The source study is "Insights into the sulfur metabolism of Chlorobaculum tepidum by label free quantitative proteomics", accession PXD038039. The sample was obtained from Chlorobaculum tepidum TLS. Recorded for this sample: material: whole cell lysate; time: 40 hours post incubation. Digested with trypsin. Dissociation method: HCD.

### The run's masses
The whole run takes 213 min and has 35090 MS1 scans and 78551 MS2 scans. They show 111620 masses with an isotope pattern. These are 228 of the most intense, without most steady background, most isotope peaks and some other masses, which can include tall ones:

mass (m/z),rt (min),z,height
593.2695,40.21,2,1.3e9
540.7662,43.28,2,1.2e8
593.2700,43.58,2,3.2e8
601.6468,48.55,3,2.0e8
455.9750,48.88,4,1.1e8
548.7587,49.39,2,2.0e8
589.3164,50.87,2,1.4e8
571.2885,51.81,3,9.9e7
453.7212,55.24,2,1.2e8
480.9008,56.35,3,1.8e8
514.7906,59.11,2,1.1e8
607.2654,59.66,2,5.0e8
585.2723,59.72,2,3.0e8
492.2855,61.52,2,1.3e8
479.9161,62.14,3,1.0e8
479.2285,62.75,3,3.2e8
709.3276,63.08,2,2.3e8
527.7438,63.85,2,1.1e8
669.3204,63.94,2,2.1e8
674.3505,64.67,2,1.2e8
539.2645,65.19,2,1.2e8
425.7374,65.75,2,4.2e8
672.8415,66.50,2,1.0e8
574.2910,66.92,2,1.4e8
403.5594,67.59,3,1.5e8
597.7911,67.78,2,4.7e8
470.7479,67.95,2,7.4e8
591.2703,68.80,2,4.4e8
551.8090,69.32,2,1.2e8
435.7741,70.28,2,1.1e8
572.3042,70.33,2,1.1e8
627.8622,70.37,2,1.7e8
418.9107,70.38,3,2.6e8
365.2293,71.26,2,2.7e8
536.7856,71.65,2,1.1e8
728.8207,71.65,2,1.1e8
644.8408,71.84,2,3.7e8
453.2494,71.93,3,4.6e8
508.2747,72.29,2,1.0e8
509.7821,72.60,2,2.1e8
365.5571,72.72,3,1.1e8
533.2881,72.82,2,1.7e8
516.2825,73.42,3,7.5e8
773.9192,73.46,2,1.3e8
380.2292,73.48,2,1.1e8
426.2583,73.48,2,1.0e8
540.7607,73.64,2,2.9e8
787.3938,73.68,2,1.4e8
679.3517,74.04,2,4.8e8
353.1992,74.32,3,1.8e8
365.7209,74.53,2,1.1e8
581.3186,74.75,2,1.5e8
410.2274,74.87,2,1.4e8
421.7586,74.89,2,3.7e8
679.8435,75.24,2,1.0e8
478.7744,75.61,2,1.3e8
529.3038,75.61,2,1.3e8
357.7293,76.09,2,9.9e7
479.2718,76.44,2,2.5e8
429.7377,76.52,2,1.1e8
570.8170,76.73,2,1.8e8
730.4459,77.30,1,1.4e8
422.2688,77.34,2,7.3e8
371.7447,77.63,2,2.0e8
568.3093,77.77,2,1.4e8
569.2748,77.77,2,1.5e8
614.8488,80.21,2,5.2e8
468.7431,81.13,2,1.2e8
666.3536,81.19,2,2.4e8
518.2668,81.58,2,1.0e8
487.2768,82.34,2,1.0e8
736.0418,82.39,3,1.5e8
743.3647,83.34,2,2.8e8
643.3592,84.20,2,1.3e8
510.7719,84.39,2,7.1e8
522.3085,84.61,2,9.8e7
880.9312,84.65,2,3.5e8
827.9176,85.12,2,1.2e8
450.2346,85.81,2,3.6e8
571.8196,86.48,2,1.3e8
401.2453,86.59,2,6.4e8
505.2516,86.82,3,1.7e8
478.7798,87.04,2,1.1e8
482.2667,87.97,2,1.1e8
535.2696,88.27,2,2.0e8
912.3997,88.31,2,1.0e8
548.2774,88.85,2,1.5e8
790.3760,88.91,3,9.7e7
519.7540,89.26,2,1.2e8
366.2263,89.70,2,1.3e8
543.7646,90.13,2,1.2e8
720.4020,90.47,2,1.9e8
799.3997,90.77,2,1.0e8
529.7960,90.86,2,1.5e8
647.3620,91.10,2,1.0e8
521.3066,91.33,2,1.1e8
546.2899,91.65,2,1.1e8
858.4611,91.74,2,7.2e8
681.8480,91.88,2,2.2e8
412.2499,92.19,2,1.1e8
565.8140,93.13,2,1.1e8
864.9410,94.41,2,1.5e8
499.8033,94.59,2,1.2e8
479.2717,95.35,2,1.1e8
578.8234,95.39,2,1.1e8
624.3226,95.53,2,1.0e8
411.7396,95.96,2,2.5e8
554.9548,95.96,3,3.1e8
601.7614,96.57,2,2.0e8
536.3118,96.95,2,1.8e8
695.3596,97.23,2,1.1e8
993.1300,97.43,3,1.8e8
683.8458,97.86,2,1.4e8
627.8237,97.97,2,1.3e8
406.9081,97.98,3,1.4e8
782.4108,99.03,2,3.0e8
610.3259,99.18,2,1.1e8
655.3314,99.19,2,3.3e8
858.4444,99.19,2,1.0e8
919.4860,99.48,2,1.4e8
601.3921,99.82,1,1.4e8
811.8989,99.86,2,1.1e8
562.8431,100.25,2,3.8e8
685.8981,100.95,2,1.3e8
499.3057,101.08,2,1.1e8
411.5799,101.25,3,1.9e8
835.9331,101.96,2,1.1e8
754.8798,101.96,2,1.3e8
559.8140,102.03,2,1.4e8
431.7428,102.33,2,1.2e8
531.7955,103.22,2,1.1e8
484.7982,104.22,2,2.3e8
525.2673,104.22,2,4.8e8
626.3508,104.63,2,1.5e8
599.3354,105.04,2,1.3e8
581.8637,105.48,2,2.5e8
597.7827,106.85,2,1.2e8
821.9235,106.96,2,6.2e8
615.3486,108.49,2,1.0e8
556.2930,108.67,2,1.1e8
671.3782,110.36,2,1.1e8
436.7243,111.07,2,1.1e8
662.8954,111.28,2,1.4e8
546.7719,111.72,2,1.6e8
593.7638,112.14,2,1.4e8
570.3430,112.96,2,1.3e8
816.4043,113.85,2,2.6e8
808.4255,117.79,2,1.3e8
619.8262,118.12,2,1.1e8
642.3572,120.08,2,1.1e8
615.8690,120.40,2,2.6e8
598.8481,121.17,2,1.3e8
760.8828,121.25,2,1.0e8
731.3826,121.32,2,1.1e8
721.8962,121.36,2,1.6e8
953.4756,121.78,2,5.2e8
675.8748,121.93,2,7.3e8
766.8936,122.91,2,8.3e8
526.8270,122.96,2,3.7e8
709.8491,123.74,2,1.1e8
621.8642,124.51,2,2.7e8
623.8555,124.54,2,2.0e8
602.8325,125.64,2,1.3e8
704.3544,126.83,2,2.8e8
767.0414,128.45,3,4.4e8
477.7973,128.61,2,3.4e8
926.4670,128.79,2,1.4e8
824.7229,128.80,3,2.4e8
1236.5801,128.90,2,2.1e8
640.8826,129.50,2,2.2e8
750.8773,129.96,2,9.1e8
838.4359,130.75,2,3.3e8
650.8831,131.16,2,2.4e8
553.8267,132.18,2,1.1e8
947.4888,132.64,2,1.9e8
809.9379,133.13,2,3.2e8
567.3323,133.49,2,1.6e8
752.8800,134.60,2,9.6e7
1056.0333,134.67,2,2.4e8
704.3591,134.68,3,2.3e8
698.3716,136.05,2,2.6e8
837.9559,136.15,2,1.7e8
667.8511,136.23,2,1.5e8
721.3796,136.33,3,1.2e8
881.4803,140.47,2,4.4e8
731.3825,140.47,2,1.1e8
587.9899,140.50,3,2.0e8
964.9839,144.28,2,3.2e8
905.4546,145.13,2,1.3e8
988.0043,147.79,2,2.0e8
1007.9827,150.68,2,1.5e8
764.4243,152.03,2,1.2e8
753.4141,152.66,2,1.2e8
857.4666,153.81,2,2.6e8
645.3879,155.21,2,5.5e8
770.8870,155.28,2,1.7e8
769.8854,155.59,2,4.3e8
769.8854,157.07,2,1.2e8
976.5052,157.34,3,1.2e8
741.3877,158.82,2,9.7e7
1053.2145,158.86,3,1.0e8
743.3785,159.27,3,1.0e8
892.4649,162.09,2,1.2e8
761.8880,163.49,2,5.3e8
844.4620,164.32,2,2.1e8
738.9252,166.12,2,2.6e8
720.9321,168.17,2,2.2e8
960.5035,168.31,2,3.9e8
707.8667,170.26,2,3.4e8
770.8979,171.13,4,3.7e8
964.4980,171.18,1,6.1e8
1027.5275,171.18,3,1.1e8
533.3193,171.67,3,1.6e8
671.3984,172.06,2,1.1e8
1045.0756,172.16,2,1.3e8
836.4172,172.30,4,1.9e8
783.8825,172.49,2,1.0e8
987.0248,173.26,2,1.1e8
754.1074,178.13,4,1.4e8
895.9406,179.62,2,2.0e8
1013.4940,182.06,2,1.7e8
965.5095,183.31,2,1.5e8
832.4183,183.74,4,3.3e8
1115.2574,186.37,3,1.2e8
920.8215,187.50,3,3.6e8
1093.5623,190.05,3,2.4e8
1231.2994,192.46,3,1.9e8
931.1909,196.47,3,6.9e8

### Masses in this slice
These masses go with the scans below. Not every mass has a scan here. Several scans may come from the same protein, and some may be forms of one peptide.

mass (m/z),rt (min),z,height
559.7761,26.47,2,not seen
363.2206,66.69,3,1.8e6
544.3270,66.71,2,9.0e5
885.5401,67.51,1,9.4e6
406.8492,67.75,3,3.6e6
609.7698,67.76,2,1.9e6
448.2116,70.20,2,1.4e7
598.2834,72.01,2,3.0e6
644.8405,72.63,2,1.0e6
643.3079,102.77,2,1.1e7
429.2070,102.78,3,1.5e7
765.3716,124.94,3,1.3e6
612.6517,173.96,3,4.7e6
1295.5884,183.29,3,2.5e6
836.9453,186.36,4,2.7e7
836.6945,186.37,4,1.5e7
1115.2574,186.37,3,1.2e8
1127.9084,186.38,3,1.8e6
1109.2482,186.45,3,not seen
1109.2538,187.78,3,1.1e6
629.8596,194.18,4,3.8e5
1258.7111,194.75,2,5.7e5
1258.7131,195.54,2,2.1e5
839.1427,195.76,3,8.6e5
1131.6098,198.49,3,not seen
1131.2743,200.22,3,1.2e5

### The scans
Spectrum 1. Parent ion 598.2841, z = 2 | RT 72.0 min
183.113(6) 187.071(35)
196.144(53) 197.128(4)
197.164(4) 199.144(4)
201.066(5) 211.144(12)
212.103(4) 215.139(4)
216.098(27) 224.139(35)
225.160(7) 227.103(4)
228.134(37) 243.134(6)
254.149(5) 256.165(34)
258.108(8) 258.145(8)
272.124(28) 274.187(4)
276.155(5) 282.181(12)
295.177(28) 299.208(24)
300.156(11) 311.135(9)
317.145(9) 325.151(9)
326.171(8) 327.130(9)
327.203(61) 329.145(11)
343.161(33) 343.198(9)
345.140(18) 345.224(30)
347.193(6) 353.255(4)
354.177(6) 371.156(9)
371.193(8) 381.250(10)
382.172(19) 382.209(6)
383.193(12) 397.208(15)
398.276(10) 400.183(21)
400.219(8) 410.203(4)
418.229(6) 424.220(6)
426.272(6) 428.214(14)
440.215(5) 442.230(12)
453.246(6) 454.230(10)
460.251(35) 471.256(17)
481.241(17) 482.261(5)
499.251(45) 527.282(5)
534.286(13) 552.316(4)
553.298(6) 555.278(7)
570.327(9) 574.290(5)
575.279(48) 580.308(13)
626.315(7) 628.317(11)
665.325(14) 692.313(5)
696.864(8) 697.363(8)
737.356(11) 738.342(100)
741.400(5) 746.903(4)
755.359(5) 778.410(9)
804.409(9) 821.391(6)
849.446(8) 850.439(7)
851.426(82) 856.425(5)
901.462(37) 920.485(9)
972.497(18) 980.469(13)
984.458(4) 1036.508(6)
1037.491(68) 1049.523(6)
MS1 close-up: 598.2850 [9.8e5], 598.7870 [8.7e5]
Top hit: SAGELYN(deam)DAVR
Est. probability: 99%
Competing matches: none in contention
Protein: Chlorosome protein C (csmC, Q46367)
Annotation:
216.10 b3
258.11 int(AGE)
274.19 y2
300.16 int(GEL)
317.15 a4
327.13 b4-H2O
345.14 b4
345.22 y3
371.19 int(AGEL)
440.22 b5-H2O
460.25 y4
575.28 y5
738.34 y6
851.43 y7
980.47 y8
1037.49 y9

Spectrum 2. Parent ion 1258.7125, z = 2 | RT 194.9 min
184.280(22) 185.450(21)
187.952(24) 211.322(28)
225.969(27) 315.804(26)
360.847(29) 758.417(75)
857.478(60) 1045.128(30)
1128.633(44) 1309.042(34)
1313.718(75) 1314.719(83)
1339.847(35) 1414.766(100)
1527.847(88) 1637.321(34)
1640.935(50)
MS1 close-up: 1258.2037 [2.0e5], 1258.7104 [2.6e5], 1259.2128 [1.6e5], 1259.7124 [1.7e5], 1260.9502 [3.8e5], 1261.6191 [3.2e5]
Top hit: LTFLAESLLLTGQSAIVGGLEVAGR picked at isotope +1
Est. probability: 90%
Competing matches: none in contention
Protein: Chlorosome protein C (csmC, Q46367)
Annotation:
758.42 y8
857.48 y9
1128.63 y12
1313.72 y14
1314.72 y14 13C
1414.77 y15
1527.85 y16
1640.94 y17

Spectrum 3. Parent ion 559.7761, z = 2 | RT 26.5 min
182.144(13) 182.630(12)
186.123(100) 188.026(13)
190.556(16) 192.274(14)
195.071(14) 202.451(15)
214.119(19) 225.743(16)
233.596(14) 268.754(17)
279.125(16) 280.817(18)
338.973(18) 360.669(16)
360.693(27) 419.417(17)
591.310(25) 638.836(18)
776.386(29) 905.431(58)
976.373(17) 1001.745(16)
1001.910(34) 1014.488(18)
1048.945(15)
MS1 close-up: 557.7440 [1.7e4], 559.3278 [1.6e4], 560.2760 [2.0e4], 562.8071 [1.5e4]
Top hit: NVENATSNAAK
Est. probability: 90%
Competing matches: none in contention
Protein: Chlorosome protein C (csmC, Q46367)
Annotation:
186.12 a2
214.12 b2
591.31 y6
776.39 y8
905.43 y9

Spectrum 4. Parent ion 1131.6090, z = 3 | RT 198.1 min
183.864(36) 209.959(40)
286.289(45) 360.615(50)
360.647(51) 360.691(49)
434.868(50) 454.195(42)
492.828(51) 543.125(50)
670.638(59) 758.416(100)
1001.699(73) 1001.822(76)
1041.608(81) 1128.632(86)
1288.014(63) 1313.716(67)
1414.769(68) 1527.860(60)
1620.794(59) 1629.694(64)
Top hit: ELDFTDRLTFLAESLLLTGQSAIVGGLEVAGR picked at isotope +1
Est. probability: 60%
Competing matches: anything else 40%
Protein: Chlorosome protein C (csmC, Q46367), if the peptide is right
Annotation:
758.42 y8
1041.61 y11
1128.63 y12
1313.72 y14
1414.77 y15
1527.86 y16
1620.79 b14-H2O

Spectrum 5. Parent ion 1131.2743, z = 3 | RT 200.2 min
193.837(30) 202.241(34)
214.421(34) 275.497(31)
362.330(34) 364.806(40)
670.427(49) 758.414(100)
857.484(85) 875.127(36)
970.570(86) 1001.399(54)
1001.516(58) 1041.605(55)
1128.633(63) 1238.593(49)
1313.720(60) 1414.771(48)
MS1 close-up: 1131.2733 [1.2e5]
Top hit: ELDFTDRLTFLAESLLLTGQSAIVGGLEVAGR
Est. probability: 90%
Competing matches: none in contention
Protein: Chlorosome protein C (csmC, Q46367)
Annotation:
758.41 y8
857.48 y9
970.57 y10
1041.61 y11
1128.63 y12
1238.59 b10
1313.72 y14
1414.77 y15

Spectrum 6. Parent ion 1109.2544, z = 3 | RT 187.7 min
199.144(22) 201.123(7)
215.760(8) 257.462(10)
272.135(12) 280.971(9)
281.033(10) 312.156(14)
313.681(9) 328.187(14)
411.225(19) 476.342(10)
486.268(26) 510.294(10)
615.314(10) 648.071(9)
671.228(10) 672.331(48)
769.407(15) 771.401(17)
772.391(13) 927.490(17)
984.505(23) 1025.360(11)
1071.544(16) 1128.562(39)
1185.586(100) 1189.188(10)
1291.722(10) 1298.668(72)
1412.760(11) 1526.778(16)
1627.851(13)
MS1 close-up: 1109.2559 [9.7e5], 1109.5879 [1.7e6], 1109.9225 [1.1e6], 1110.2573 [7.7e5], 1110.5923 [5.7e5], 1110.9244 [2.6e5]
Top hit: VVETVTGTVGSLIDASGITNILGGSGGVVGETID(-h2o)R
Est. probability: 35%
Competing matches: anything else 65%
Protein: Chlorosome protein C (csmC, Q46367), if the peptide is right
Annotation:
199.14 b2
201.12 int(TV)
272.14 y2
312.16 int(TID(-h2o))
328.19 b3
411.23 b4-H2O
486.27 y4
510.29 b5-H2O
615.31 y5
672.33 y6
769.41 b8-H2O
771.40 y7
927.49 y9
984.51 y10
1071.54 y11
1128.56 y12
1185.59 y13
1298.67 y14

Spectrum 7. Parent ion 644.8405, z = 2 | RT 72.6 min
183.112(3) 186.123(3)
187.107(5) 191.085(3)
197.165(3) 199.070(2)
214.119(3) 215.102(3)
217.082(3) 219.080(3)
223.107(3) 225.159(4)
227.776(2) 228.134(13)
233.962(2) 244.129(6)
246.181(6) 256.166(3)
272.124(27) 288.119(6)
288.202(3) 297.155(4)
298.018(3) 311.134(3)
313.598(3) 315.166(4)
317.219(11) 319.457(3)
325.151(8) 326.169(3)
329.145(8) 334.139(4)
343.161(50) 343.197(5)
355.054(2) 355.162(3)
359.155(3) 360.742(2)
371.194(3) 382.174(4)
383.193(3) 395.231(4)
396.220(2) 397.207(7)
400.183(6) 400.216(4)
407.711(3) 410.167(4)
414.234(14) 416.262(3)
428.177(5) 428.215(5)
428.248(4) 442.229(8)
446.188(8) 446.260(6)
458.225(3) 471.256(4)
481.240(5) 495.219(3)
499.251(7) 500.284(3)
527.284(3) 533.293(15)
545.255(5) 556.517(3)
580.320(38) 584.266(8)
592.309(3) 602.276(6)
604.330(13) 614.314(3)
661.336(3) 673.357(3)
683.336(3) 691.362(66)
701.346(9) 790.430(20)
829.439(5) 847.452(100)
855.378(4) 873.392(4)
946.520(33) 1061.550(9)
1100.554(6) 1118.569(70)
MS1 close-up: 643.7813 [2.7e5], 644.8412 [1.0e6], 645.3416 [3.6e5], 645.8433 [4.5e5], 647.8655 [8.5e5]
Top hit: AVGDVGVSASEAVK
Est. probability: 99%
Competing matches: none in contention
Protein: Chlorosome protein C (csmC, Q46367)
Annotation:
187.11 int(VS)
199.07 int(SE-H2O)
215.10 int(DV)
217.08 int(SE)
228.13 b3
244.13 int(GVS)
246.18 y2
256.17 int(VGV)
272.12 int(VGD)
288.12 int(ASE)
315.17 a4
317.22 y3
325.15 b4-H2O
329.15 int(GDVG)
343.16 b4
343.20 int(VGVS)
359.16 int(ASEA)
371.19 int(VGDV)
414.23 a5
428.25 y4-H2O
442.23 b5
446.26 y4
471.26 a6
481.24 b6-H2O
499.25 b6
533.29 y5
604.33 y6
673.36 y7-H2O
691.36 y7
790.43 y8
829.44 y9-H2O
847.45 y9
946.52 y10
1061.55 y11
1100.55 y12-H2O
1118.57 y12

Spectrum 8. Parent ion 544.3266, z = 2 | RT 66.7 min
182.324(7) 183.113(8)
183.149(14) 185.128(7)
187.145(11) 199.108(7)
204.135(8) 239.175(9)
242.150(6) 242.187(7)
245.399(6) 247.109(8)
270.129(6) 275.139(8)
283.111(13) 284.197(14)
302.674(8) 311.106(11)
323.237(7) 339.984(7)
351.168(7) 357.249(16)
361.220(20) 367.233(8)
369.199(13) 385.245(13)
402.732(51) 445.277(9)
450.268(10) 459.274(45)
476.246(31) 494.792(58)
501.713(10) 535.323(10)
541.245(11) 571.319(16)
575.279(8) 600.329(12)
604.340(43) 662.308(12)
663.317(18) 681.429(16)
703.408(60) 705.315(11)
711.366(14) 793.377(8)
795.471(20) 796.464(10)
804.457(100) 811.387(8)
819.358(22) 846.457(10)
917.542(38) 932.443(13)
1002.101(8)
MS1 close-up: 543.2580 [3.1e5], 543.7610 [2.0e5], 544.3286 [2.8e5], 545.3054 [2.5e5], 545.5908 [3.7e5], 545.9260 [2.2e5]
Top hit: VAITVKDVSR
Est. probability: 99%
Competing matches: none in contention
Protein: Chlorosome protein C (csmC, Q46367)
Annotation:
185.13 int(AI)
284.20 b3
302.67 y5²⁺
357.25 a4
361.22 y3
367.23 b4-H2O
385.25 b4
402.73 y7²⁺
450.27 y8-H2O²⁺
459.27 y8²⁺
476.25 y4
494.79 y9²⁺
535.32 precursor-H2O²⁺
604.34 y5
703.41 y6
804.46 y7
917.54 y8

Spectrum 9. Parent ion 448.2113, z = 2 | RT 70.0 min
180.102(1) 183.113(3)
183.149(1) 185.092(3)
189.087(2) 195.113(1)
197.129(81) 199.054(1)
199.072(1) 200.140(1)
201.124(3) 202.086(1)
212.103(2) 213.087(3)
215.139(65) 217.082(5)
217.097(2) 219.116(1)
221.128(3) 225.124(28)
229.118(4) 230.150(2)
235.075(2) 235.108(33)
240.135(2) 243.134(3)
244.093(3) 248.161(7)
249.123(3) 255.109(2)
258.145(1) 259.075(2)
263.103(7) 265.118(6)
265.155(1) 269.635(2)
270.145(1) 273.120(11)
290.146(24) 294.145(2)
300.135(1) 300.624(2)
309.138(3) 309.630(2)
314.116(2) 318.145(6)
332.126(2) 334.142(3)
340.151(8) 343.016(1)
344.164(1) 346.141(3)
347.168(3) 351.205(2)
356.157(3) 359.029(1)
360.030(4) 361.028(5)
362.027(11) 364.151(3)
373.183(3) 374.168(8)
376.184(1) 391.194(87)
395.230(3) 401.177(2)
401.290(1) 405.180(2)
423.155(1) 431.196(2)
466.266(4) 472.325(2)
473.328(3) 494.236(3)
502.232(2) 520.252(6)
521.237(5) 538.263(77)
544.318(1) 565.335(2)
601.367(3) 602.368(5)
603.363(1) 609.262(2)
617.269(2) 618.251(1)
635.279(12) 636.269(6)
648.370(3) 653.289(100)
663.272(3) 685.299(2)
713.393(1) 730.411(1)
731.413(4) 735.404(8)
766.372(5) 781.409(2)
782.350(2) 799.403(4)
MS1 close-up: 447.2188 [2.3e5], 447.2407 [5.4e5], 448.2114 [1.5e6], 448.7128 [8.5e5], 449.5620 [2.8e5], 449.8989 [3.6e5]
Top hit: ELDFTDR
Est. probability: 99%
Competing matches: none in contention
Protein: Chlorosome protein C (csmC, Q46367)
Annotation:
189.09 int(TD-CO)
199.07 int(TD-H2O)
201.12 int(LD-CO)
215.14 a2
217.08 int(TD)
221.13 int(FT-CO)
225.12 b2-H2O
229.12 int(LD)
235.11 int(DF-CO)
243.13 b2
249.12 int(FT)
263.10 int(DF)
269.64 y4²⁺
273.12 y2-NH3
290.15 y2
318.15 y5-H2O²⁺
340.15 b3-H2O
346.14 int(DFT-H2O)
364.15 int(DFT)
373.18 y3-H2O
374.17 y3-NH3
376.18 int(LDF)
391.19 y3
520.25 y4-H2O
521.24 y4-NH3
538.26 y4
635.28 y5-H2O
636.27 y5-NH3
653.29 y5
766.37 y6
Probably mixed in: YEEAILR [z=2] - y3 401.29, y4 472.33, y5 601.37, y6 730.41

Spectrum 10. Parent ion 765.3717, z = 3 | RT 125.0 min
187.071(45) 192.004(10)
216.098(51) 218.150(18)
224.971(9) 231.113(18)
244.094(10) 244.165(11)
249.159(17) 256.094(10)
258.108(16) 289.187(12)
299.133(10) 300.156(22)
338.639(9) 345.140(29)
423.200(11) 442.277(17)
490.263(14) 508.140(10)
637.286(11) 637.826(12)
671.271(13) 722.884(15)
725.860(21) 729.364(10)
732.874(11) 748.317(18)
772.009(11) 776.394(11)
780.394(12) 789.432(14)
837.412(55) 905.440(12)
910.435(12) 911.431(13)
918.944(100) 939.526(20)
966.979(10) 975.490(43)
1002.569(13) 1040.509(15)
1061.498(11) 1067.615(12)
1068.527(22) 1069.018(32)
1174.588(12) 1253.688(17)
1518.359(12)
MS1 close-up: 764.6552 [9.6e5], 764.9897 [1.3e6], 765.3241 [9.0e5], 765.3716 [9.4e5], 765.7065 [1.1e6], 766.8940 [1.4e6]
Top hit: SAGELYNDAVRNVENATSNAAK
Est. probability: 99%
Competing matches: none in contention
Protein: Chlorosome protein C (csmC, Q46367)
Annotation:
187.07 int(GE)
216.10 b3
218.15 y2
244.09 int(EN)
258.11 int(AGE)
289.19 y3
300.16 int(GEL)
345.14 b4
490.26 y5
637.29 b12-NH3²⁺
637.83 y12²⁺
722.88 y14²⁺
776.39 y8
780.39 y15²⁺
837.41 y16²⁺
905.44 y9
910.44 y17-NH3²⁺
918.94 y17²⁺
966.98 y18-NH3²⁺
975.49 y18²⁺
1068.53 y20²⁺

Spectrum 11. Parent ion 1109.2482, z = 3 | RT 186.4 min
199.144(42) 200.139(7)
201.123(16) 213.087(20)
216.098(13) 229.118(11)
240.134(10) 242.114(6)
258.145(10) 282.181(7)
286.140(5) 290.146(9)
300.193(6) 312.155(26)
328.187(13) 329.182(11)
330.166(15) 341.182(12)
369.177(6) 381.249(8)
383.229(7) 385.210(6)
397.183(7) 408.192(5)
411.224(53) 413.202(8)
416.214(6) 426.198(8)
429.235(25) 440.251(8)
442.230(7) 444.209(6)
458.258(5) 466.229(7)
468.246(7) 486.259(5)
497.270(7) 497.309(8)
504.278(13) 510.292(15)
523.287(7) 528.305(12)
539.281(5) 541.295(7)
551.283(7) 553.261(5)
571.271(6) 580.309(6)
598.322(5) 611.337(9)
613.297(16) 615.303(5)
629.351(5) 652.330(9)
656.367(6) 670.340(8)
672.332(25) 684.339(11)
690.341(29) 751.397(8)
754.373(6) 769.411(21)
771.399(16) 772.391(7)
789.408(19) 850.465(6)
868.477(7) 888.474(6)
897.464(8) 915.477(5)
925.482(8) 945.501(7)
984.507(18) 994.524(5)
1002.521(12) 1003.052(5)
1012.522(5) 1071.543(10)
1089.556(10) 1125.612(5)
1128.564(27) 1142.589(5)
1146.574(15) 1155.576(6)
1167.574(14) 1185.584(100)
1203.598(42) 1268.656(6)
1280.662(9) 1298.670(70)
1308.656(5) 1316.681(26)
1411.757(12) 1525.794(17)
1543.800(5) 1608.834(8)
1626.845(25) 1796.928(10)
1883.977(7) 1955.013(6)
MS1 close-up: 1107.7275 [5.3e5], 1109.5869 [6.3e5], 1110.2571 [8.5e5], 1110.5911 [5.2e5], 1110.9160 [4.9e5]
Top hit: unassigned

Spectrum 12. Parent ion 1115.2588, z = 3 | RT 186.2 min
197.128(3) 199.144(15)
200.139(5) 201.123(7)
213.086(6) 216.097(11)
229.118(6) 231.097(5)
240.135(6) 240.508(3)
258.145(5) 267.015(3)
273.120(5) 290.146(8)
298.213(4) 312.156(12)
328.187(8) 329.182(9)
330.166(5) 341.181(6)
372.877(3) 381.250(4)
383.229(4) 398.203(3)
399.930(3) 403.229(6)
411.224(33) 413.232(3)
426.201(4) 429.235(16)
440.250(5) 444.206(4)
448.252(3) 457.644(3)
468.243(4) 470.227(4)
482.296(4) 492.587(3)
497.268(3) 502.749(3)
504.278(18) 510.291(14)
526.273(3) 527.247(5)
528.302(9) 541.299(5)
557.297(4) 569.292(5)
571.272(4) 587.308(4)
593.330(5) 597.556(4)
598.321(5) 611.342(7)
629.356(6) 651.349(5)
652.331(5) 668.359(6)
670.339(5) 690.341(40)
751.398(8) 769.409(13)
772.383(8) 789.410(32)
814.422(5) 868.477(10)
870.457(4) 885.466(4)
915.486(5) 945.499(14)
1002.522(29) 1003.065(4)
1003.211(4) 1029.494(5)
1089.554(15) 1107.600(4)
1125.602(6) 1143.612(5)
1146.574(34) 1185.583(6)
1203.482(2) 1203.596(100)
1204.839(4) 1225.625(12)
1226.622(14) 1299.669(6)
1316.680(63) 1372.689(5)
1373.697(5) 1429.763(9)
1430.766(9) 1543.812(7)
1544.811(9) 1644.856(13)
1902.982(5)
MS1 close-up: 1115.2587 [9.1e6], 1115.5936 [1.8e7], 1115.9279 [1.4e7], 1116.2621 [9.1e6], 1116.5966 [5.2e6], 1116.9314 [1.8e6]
Top hit: VVETVTGTVGSLIDASGITNILGGSGGVVGETIDR
Est. probability: 99%
Competing matches: none in contention
Protein: Chlorosome protein C (csmC, Q46367)
Annotation:
199.14 b2
201.12 int(TV)
213.09 int(ET-H2O)
216.10 int(TN)
229.12 int(VE)
231.10 int(ET)
240.14 int(VTG-H2O)
258.15 int(VTG)
273.12 y2-NH3
290.15 y2
312.16 int(VET-H2O)
328.19 b3
329.18 int(ITN)
330.17 int(VET)
403.23 y3
411.22 b4-H2O
429.24 b4
504.28 y4
510.29 b5-H2O
528.30 b5
611.34 b6-H2O
629.36 b6
668.36 b7-H2O
690.34 y6
769.41 b8-H2O
772.38 y7-NH3
789.41 y7
814.42 y17-NH3²⁺
868.48 b9-H2O
945.50 y9
1002.52 y10
1089.55 y11
1146.57 y12
1185.58 y13-H2O
1203.60 y13
1316.68 y14
1429.76 y15
1430.77 y15 13C
1543.81 y16
1544.81 y16 13C
1644.86 y17
Probably mixed in: ALLETEAFETEKFFTNVFPVSQYELAYR [z=3] - b3 298.21, y5 651.35, y8 1029.49, y10 1225.63, y11 1372.69

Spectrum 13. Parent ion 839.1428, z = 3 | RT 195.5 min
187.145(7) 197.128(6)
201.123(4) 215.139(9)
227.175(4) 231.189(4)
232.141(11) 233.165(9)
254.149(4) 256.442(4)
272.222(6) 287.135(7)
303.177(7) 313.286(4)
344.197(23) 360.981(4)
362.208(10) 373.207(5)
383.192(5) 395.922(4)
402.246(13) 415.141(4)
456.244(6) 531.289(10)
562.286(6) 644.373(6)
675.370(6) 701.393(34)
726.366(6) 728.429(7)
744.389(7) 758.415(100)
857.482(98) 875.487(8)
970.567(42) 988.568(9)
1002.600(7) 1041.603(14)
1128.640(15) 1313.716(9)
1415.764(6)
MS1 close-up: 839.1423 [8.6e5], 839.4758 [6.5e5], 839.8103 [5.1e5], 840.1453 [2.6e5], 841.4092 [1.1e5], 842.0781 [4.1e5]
Relative to scan 5, this peptide measures about 876.39 Da lighter. The peaks in common include scan 5's y8, y9, y10, y11, y12 and y14. Moved by the same mass: scan 5's b10 to 362.21 (b3 here).
Top hit: LTFLAESLLLTGQSAIVGGLEVAGR
Est. probability: 99%
Competing matches: none in contention
Protein: Chlorosome protein C (csmC, Q46367)
Annotation:
187.15 a2
197.13 b2-H2O
201.12 int(SL)
215.14 b2
227.18 int(LL)
232.14 y2
287.14 int(TGQ)
303.18 y3
344.20 b3-H2O
362.21 b3
402.25 y4
531.29 y5
644.37 y6
675.37 b6
701.39 y7
744.39 b7-H2O
758.42 y8
857.48 y9
875.49 b8
970.57 y10
988.57 b9
1041.60 y11
1128.64 y12
1313.72 y14

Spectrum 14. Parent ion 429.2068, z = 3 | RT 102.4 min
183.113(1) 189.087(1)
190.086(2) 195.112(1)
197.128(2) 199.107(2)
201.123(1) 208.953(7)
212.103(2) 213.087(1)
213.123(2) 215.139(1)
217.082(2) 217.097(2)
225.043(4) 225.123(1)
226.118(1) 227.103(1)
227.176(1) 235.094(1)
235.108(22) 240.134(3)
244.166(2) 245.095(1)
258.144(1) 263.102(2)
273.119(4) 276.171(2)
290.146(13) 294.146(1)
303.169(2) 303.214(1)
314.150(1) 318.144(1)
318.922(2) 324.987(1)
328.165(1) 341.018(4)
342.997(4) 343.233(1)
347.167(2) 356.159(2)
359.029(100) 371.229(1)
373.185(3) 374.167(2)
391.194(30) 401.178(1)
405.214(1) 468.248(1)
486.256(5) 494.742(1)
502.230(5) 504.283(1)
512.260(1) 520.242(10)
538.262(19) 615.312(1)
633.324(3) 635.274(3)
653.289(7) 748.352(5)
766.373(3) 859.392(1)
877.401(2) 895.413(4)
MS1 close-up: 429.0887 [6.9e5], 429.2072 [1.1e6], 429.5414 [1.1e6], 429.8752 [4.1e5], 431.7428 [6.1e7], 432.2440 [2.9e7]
Relative to scan 9, the neutral mass is about 390.19 Da heavier. The peaks in common include scan 9's y2, y4, y5 and y6. Moved by the same mass: that scan's b2 to 633.32 (b5 here).
Top hit: DFKELDFTDR
Est. probability: 99%
Competing matches: none in contention
Protein: Chlorosome protein C (csmC, Q46367)
Annotation:
189.09 int(TD-CO)
217.08 int(TD)
235.11 a2
240.13 int(KE-H2O)
245.10 b2-H2O
258.14 int(KE)
263.10 b2
273.12 y2-NH3
276.17 int(FK)
290.15 y2
318.14 y5-H2O²⁺
371.23 int(KEL)
373.19 b3-H2O
374.17 b3-NH3
391.19 b3
405.21 int(FKE)
486.26 int(KELD)
502.23 b4-H2O
512.26 y8²⁺
520.24 b4
538.26 y4
615.31 b5-H2O
633.32 b5
635.27 y5-H2O
653.29 y5
748.35 b6
766.37 y6
877.40 b7-H2O
895.41 b7

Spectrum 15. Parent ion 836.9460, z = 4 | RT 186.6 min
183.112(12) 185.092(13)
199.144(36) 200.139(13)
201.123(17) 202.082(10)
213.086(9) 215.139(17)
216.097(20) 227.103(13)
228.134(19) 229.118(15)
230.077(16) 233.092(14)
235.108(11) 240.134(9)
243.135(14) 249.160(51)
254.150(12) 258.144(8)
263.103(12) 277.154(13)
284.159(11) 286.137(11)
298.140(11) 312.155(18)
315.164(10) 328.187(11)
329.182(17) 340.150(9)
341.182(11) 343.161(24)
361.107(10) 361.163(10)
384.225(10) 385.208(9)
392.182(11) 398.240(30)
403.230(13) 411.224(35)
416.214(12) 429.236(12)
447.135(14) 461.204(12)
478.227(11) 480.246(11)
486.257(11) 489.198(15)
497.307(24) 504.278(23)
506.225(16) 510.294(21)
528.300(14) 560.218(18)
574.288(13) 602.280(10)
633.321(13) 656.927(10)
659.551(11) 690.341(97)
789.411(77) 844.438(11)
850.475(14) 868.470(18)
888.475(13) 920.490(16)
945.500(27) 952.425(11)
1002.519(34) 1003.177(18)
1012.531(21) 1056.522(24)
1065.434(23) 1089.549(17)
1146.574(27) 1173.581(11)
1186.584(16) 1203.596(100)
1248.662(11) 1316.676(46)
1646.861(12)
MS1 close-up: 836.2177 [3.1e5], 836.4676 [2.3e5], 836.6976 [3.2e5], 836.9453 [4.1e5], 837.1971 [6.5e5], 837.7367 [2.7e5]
Top hit: VVETVTGTVGSLIDASGITNILGGSGGVVGETIDR picked at isotope +1
Est. probability: 90%
Competing matches: none in contention
Protein: Chlorosome protein C (csmC, Q46367)
Annotation:
183.11 int(TV-H2O)
199.14 b2
200.14 int(NI-CO)
201.12 int(TV)
202.08 int(GGS)
215.14 int(IT)
216.10 int(TN)
228.13 int(NI)
229.12 int(VE)
240.13 int(VTG-H2O)
258.14 int(VTG)
286.14 int(VGE)
315.16 int(GTVG)
328.19 b3
329.18 int(ITN)
385.21 int(VVGE)
398.24 int(NILG)
403.23 y3
411.22 b4-H2O
429.24 b4
504.28 y4
510.29 b5-H2O
528.30 b5
633.32 y5
690.34 y6
789.41 y7
868.47 b9-H2O
888.48 y8
945.50 y9
1002.52 y10
1012.53 b11-H2O
1089.55 y11
1146.57 y12
1203.60 y13
1316.68 y14

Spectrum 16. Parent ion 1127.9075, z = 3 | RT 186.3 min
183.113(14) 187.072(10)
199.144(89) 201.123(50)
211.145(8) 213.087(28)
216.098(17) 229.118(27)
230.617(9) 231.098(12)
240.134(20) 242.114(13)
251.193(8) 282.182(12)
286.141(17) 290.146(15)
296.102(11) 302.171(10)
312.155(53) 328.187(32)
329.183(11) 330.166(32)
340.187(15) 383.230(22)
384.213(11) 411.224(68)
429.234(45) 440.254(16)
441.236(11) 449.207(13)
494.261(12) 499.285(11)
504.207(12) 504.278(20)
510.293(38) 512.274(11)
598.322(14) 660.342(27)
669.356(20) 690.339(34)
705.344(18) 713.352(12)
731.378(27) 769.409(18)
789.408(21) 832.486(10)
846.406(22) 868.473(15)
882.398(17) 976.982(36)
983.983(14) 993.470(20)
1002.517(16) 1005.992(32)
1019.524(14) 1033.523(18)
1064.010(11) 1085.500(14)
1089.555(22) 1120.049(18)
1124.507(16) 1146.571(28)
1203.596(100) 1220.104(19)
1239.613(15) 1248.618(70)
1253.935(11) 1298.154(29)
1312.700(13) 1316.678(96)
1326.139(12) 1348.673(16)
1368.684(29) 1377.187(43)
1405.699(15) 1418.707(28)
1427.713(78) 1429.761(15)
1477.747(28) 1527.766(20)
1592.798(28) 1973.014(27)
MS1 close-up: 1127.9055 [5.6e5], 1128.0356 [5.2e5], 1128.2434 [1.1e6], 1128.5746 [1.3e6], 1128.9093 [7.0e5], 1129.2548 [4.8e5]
Relative to scan 12, the neutral mass is about 37.95 Da heavier. Shared peaks include scan 12's y6, y7, y10, y11, y12, y13, y14 and y15.
Top hit: VVETVTGTVGSLIDASGITNILGGSGGVVGETIDR and a calcium ion in place of two protons (+37.947 Da), position not fixed by the fragments
Est. probability: 90%
Competing matches: none in contention
Protein: Chlorosome protein C (csmC, Q46367)
Annotation:
183.11 int(TV-H2O)
187.07 int(GE)
199.14 b2
201.12 int(TV)
213.09 int(ET-H2O)
216.10 int(TN)
229.12 int(VE)
231.10 int(ET)
286.14 int(VGE)
290.15 y2
302.17 int(TVT)
312.16 int(VET-H2O)
328.19 b3
329.18 int(ITN)
330.17 int(VET)
411.22 b4-H2O
429.23 b4
504.28 y4
510.29 b5-H2O
690.34 y6
769.41 b8-H2O
789.41 y7
868.47 b9-H2O
1002.52 y10
1089.56 y11
1120.05 y23²⁺
1146.57 y12
1203.60 y13
1220.10 y25²⁺
1239.61 y26-H2O²⁺
1248.62 y26²⁺
1298.15 y27²⁺
1316.68 y14
1348.67 y28²⁺
1368.68 y29-NH3²⁺
1377.19 y29²⁺
1418.71 y30-H2O²⁺
1427.71 y30²⁺
1429.76 y15
1527.77 y32²⁺
1973.01 y21

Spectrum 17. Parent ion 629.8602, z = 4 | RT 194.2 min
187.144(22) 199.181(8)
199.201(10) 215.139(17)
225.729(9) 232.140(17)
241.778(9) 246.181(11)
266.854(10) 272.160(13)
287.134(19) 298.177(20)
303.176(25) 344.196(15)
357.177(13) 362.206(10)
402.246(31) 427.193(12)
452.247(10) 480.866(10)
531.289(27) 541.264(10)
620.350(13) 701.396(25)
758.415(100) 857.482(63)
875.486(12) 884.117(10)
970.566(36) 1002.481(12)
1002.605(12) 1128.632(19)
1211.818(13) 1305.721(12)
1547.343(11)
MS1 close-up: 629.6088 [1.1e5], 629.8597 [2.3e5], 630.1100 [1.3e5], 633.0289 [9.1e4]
Top hit: LTFLAESLLLTGQSAIVGGLEVAGR picked at isotope +1
Est. probability: 99%
Competing matches: none in contention
Protein: Chlorosome protein C (csmC, Q46367)
Annotation:
187.14 a2
215.14 b2
232.14 y2
272.16 int(LTG)
287.13 int(TGQ)
303.18 y3
344.20 b3-H2O
357.18 int(GGLE)
362.21 b3
402.25 y4
531.29 y5
701.40 y7
758.42 y8
857.48 y9
875.49 b8
970.57 y10
1128.63 y12

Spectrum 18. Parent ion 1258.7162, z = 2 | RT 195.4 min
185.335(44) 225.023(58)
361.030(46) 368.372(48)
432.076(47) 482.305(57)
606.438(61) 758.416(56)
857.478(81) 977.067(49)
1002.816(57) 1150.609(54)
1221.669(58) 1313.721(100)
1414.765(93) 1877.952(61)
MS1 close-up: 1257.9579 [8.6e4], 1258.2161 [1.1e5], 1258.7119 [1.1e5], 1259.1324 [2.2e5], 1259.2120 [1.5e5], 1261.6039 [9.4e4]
Top hit: LTFLAESLLLTGQSAIVGGLEVAGR picked at isotope +1
Est. probability: 60%
Competing matches: anything else 40%
Protein: Chlorosome protein C (csmC, Q46367), if the peptide is right
Annotation:
758.42 y8
857.48 y9
1313.72 y14
1414.77 y15

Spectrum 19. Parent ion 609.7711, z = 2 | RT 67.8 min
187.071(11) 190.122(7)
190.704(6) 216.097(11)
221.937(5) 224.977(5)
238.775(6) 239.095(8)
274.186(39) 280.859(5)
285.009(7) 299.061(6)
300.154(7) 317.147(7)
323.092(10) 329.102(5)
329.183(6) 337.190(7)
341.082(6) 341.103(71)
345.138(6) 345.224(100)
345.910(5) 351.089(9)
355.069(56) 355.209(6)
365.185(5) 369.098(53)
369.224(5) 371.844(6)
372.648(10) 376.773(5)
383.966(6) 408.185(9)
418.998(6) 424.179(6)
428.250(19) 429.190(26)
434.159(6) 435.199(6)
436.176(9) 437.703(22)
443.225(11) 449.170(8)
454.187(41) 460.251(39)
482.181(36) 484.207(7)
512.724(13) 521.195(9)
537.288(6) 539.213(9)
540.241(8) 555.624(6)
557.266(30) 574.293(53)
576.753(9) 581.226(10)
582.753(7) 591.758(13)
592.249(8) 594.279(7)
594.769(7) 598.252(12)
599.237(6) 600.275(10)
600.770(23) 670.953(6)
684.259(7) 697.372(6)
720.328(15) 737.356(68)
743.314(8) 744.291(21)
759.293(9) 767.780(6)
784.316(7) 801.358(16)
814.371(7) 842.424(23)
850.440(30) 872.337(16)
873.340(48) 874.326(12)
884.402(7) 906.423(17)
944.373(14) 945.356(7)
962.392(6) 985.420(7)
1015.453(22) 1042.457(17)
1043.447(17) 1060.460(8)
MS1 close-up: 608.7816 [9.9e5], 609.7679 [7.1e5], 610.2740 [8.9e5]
Relative to scan 1, the neutral mass is about 22.97 Da heavier. Shared peaks include scan 1's b3, y2, y3 and y4. Shifted by that mass: scan 1's y9 to 1060.46.
Top hit: SAGELYNDAVR with an aluminium ion in place of three protons (+23.958 Da); the site is not settled
Est. probability: 90%
Competing matches: none in contention
Protein: Chlorosome protein C (csmC, Q46367)
Annotation:
187.07 int(DA)
216.10 b3
274.19 y2
341.10 a4
345.22 y3
351.09 b4-H2O
369.10 b4
443.23 y4-NH3
454.19 a5
460.25 y4
482.18 b5
557.27 y5-NH3
574.29 y5
720.33 y6-NH3
737.36 y6
759.29 b7
850.44 y7
945.36 b9
985.42 y8-H2O
1042.46 y9-H2O
1060.46 y9

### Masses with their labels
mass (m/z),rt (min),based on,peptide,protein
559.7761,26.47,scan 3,NVENATSNAAK,csmC
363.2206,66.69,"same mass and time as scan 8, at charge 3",VAITVKDVSR,csmC
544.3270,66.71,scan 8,VAITVKDVSR,csmC
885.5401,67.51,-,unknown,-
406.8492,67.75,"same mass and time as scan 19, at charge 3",SAGELYNDAVR with an aluminium ion in place of three protons (+23.958 Da) (unlocalised),csmC
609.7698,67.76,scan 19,"SAGELYNDAVR, carrying an aluminium ion in place of three protons (+23.958 Da) at an undetermined site",csmC
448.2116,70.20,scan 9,ELDFTDR,csmC
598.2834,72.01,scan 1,SAGELYN(deam)DAVR,csmC
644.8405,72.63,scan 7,AVGDVGVSASEAVK,csmC
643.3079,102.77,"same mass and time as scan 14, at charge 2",DFKELDFTDR,csmC
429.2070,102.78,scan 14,DFKELDFTDR,csmC
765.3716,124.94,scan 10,SAGELYNDAVRNVENATSNAAK,csmC
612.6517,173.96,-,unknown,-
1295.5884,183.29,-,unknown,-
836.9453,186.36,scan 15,VVETVTGTVGSLIDASGITNILGGSGGVVGETIDR picked at isotope +1,csmC
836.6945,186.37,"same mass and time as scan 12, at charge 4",VVETVTGTVGSLIDASGITNILGGSGGVVGETIDR,csmC
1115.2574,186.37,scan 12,VVETVTGTVGSLIDASGITNILGGSGGVVGETIDR,csmC
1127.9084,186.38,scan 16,"VVETVTGTVGSLIDASGITNILGGSGGVVGETIDR plus a calcium ion in place of two protons (+37.947 Da), site not determined",csmC
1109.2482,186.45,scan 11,unknown,-
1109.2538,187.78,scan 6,VVETVTGTVGSLIDASGITNILGGSGGVVGETID(-h2o)R (only a guess),"csmC, if the peptide is right"
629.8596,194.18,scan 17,LTFLAESLLLTGQSAIVGGLEVAGR picked at isotope +1,csmC
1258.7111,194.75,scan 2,LTFLAESLLLTGQSAIVGGLEVAGR picked at isotope +1,csmC
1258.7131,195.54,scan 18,LTFLAESLLLTGQSAIVGGLEVAGR picked at isotope +1 (uncertain),"csmC, if the peptide is right"
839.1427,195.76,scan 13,LTFLAESLLLTGQSAIVGGLEVAGR,csmC
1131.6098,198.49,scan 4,ELDFTDRLTFLAESLLLTGQSAIVGGLEVAGR picked at isotope +1 (uncertain),"csmC, if the peptide is right"
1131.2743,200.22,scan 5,ELDFTDRLTFLAESLLLTGQSAIVGGLEVAGR,csmC

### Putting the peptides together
- Scans 1, 2, 3, 5, 7, 8, 9, 10, 12, 13, 14, 15, 16, 17 and 19: 10 peptides of Chlorosome protein C (csmC, Q46367). These scans cover residues 11-126 of its 139 residues. Scans 4, 6 and 18 may belong here too.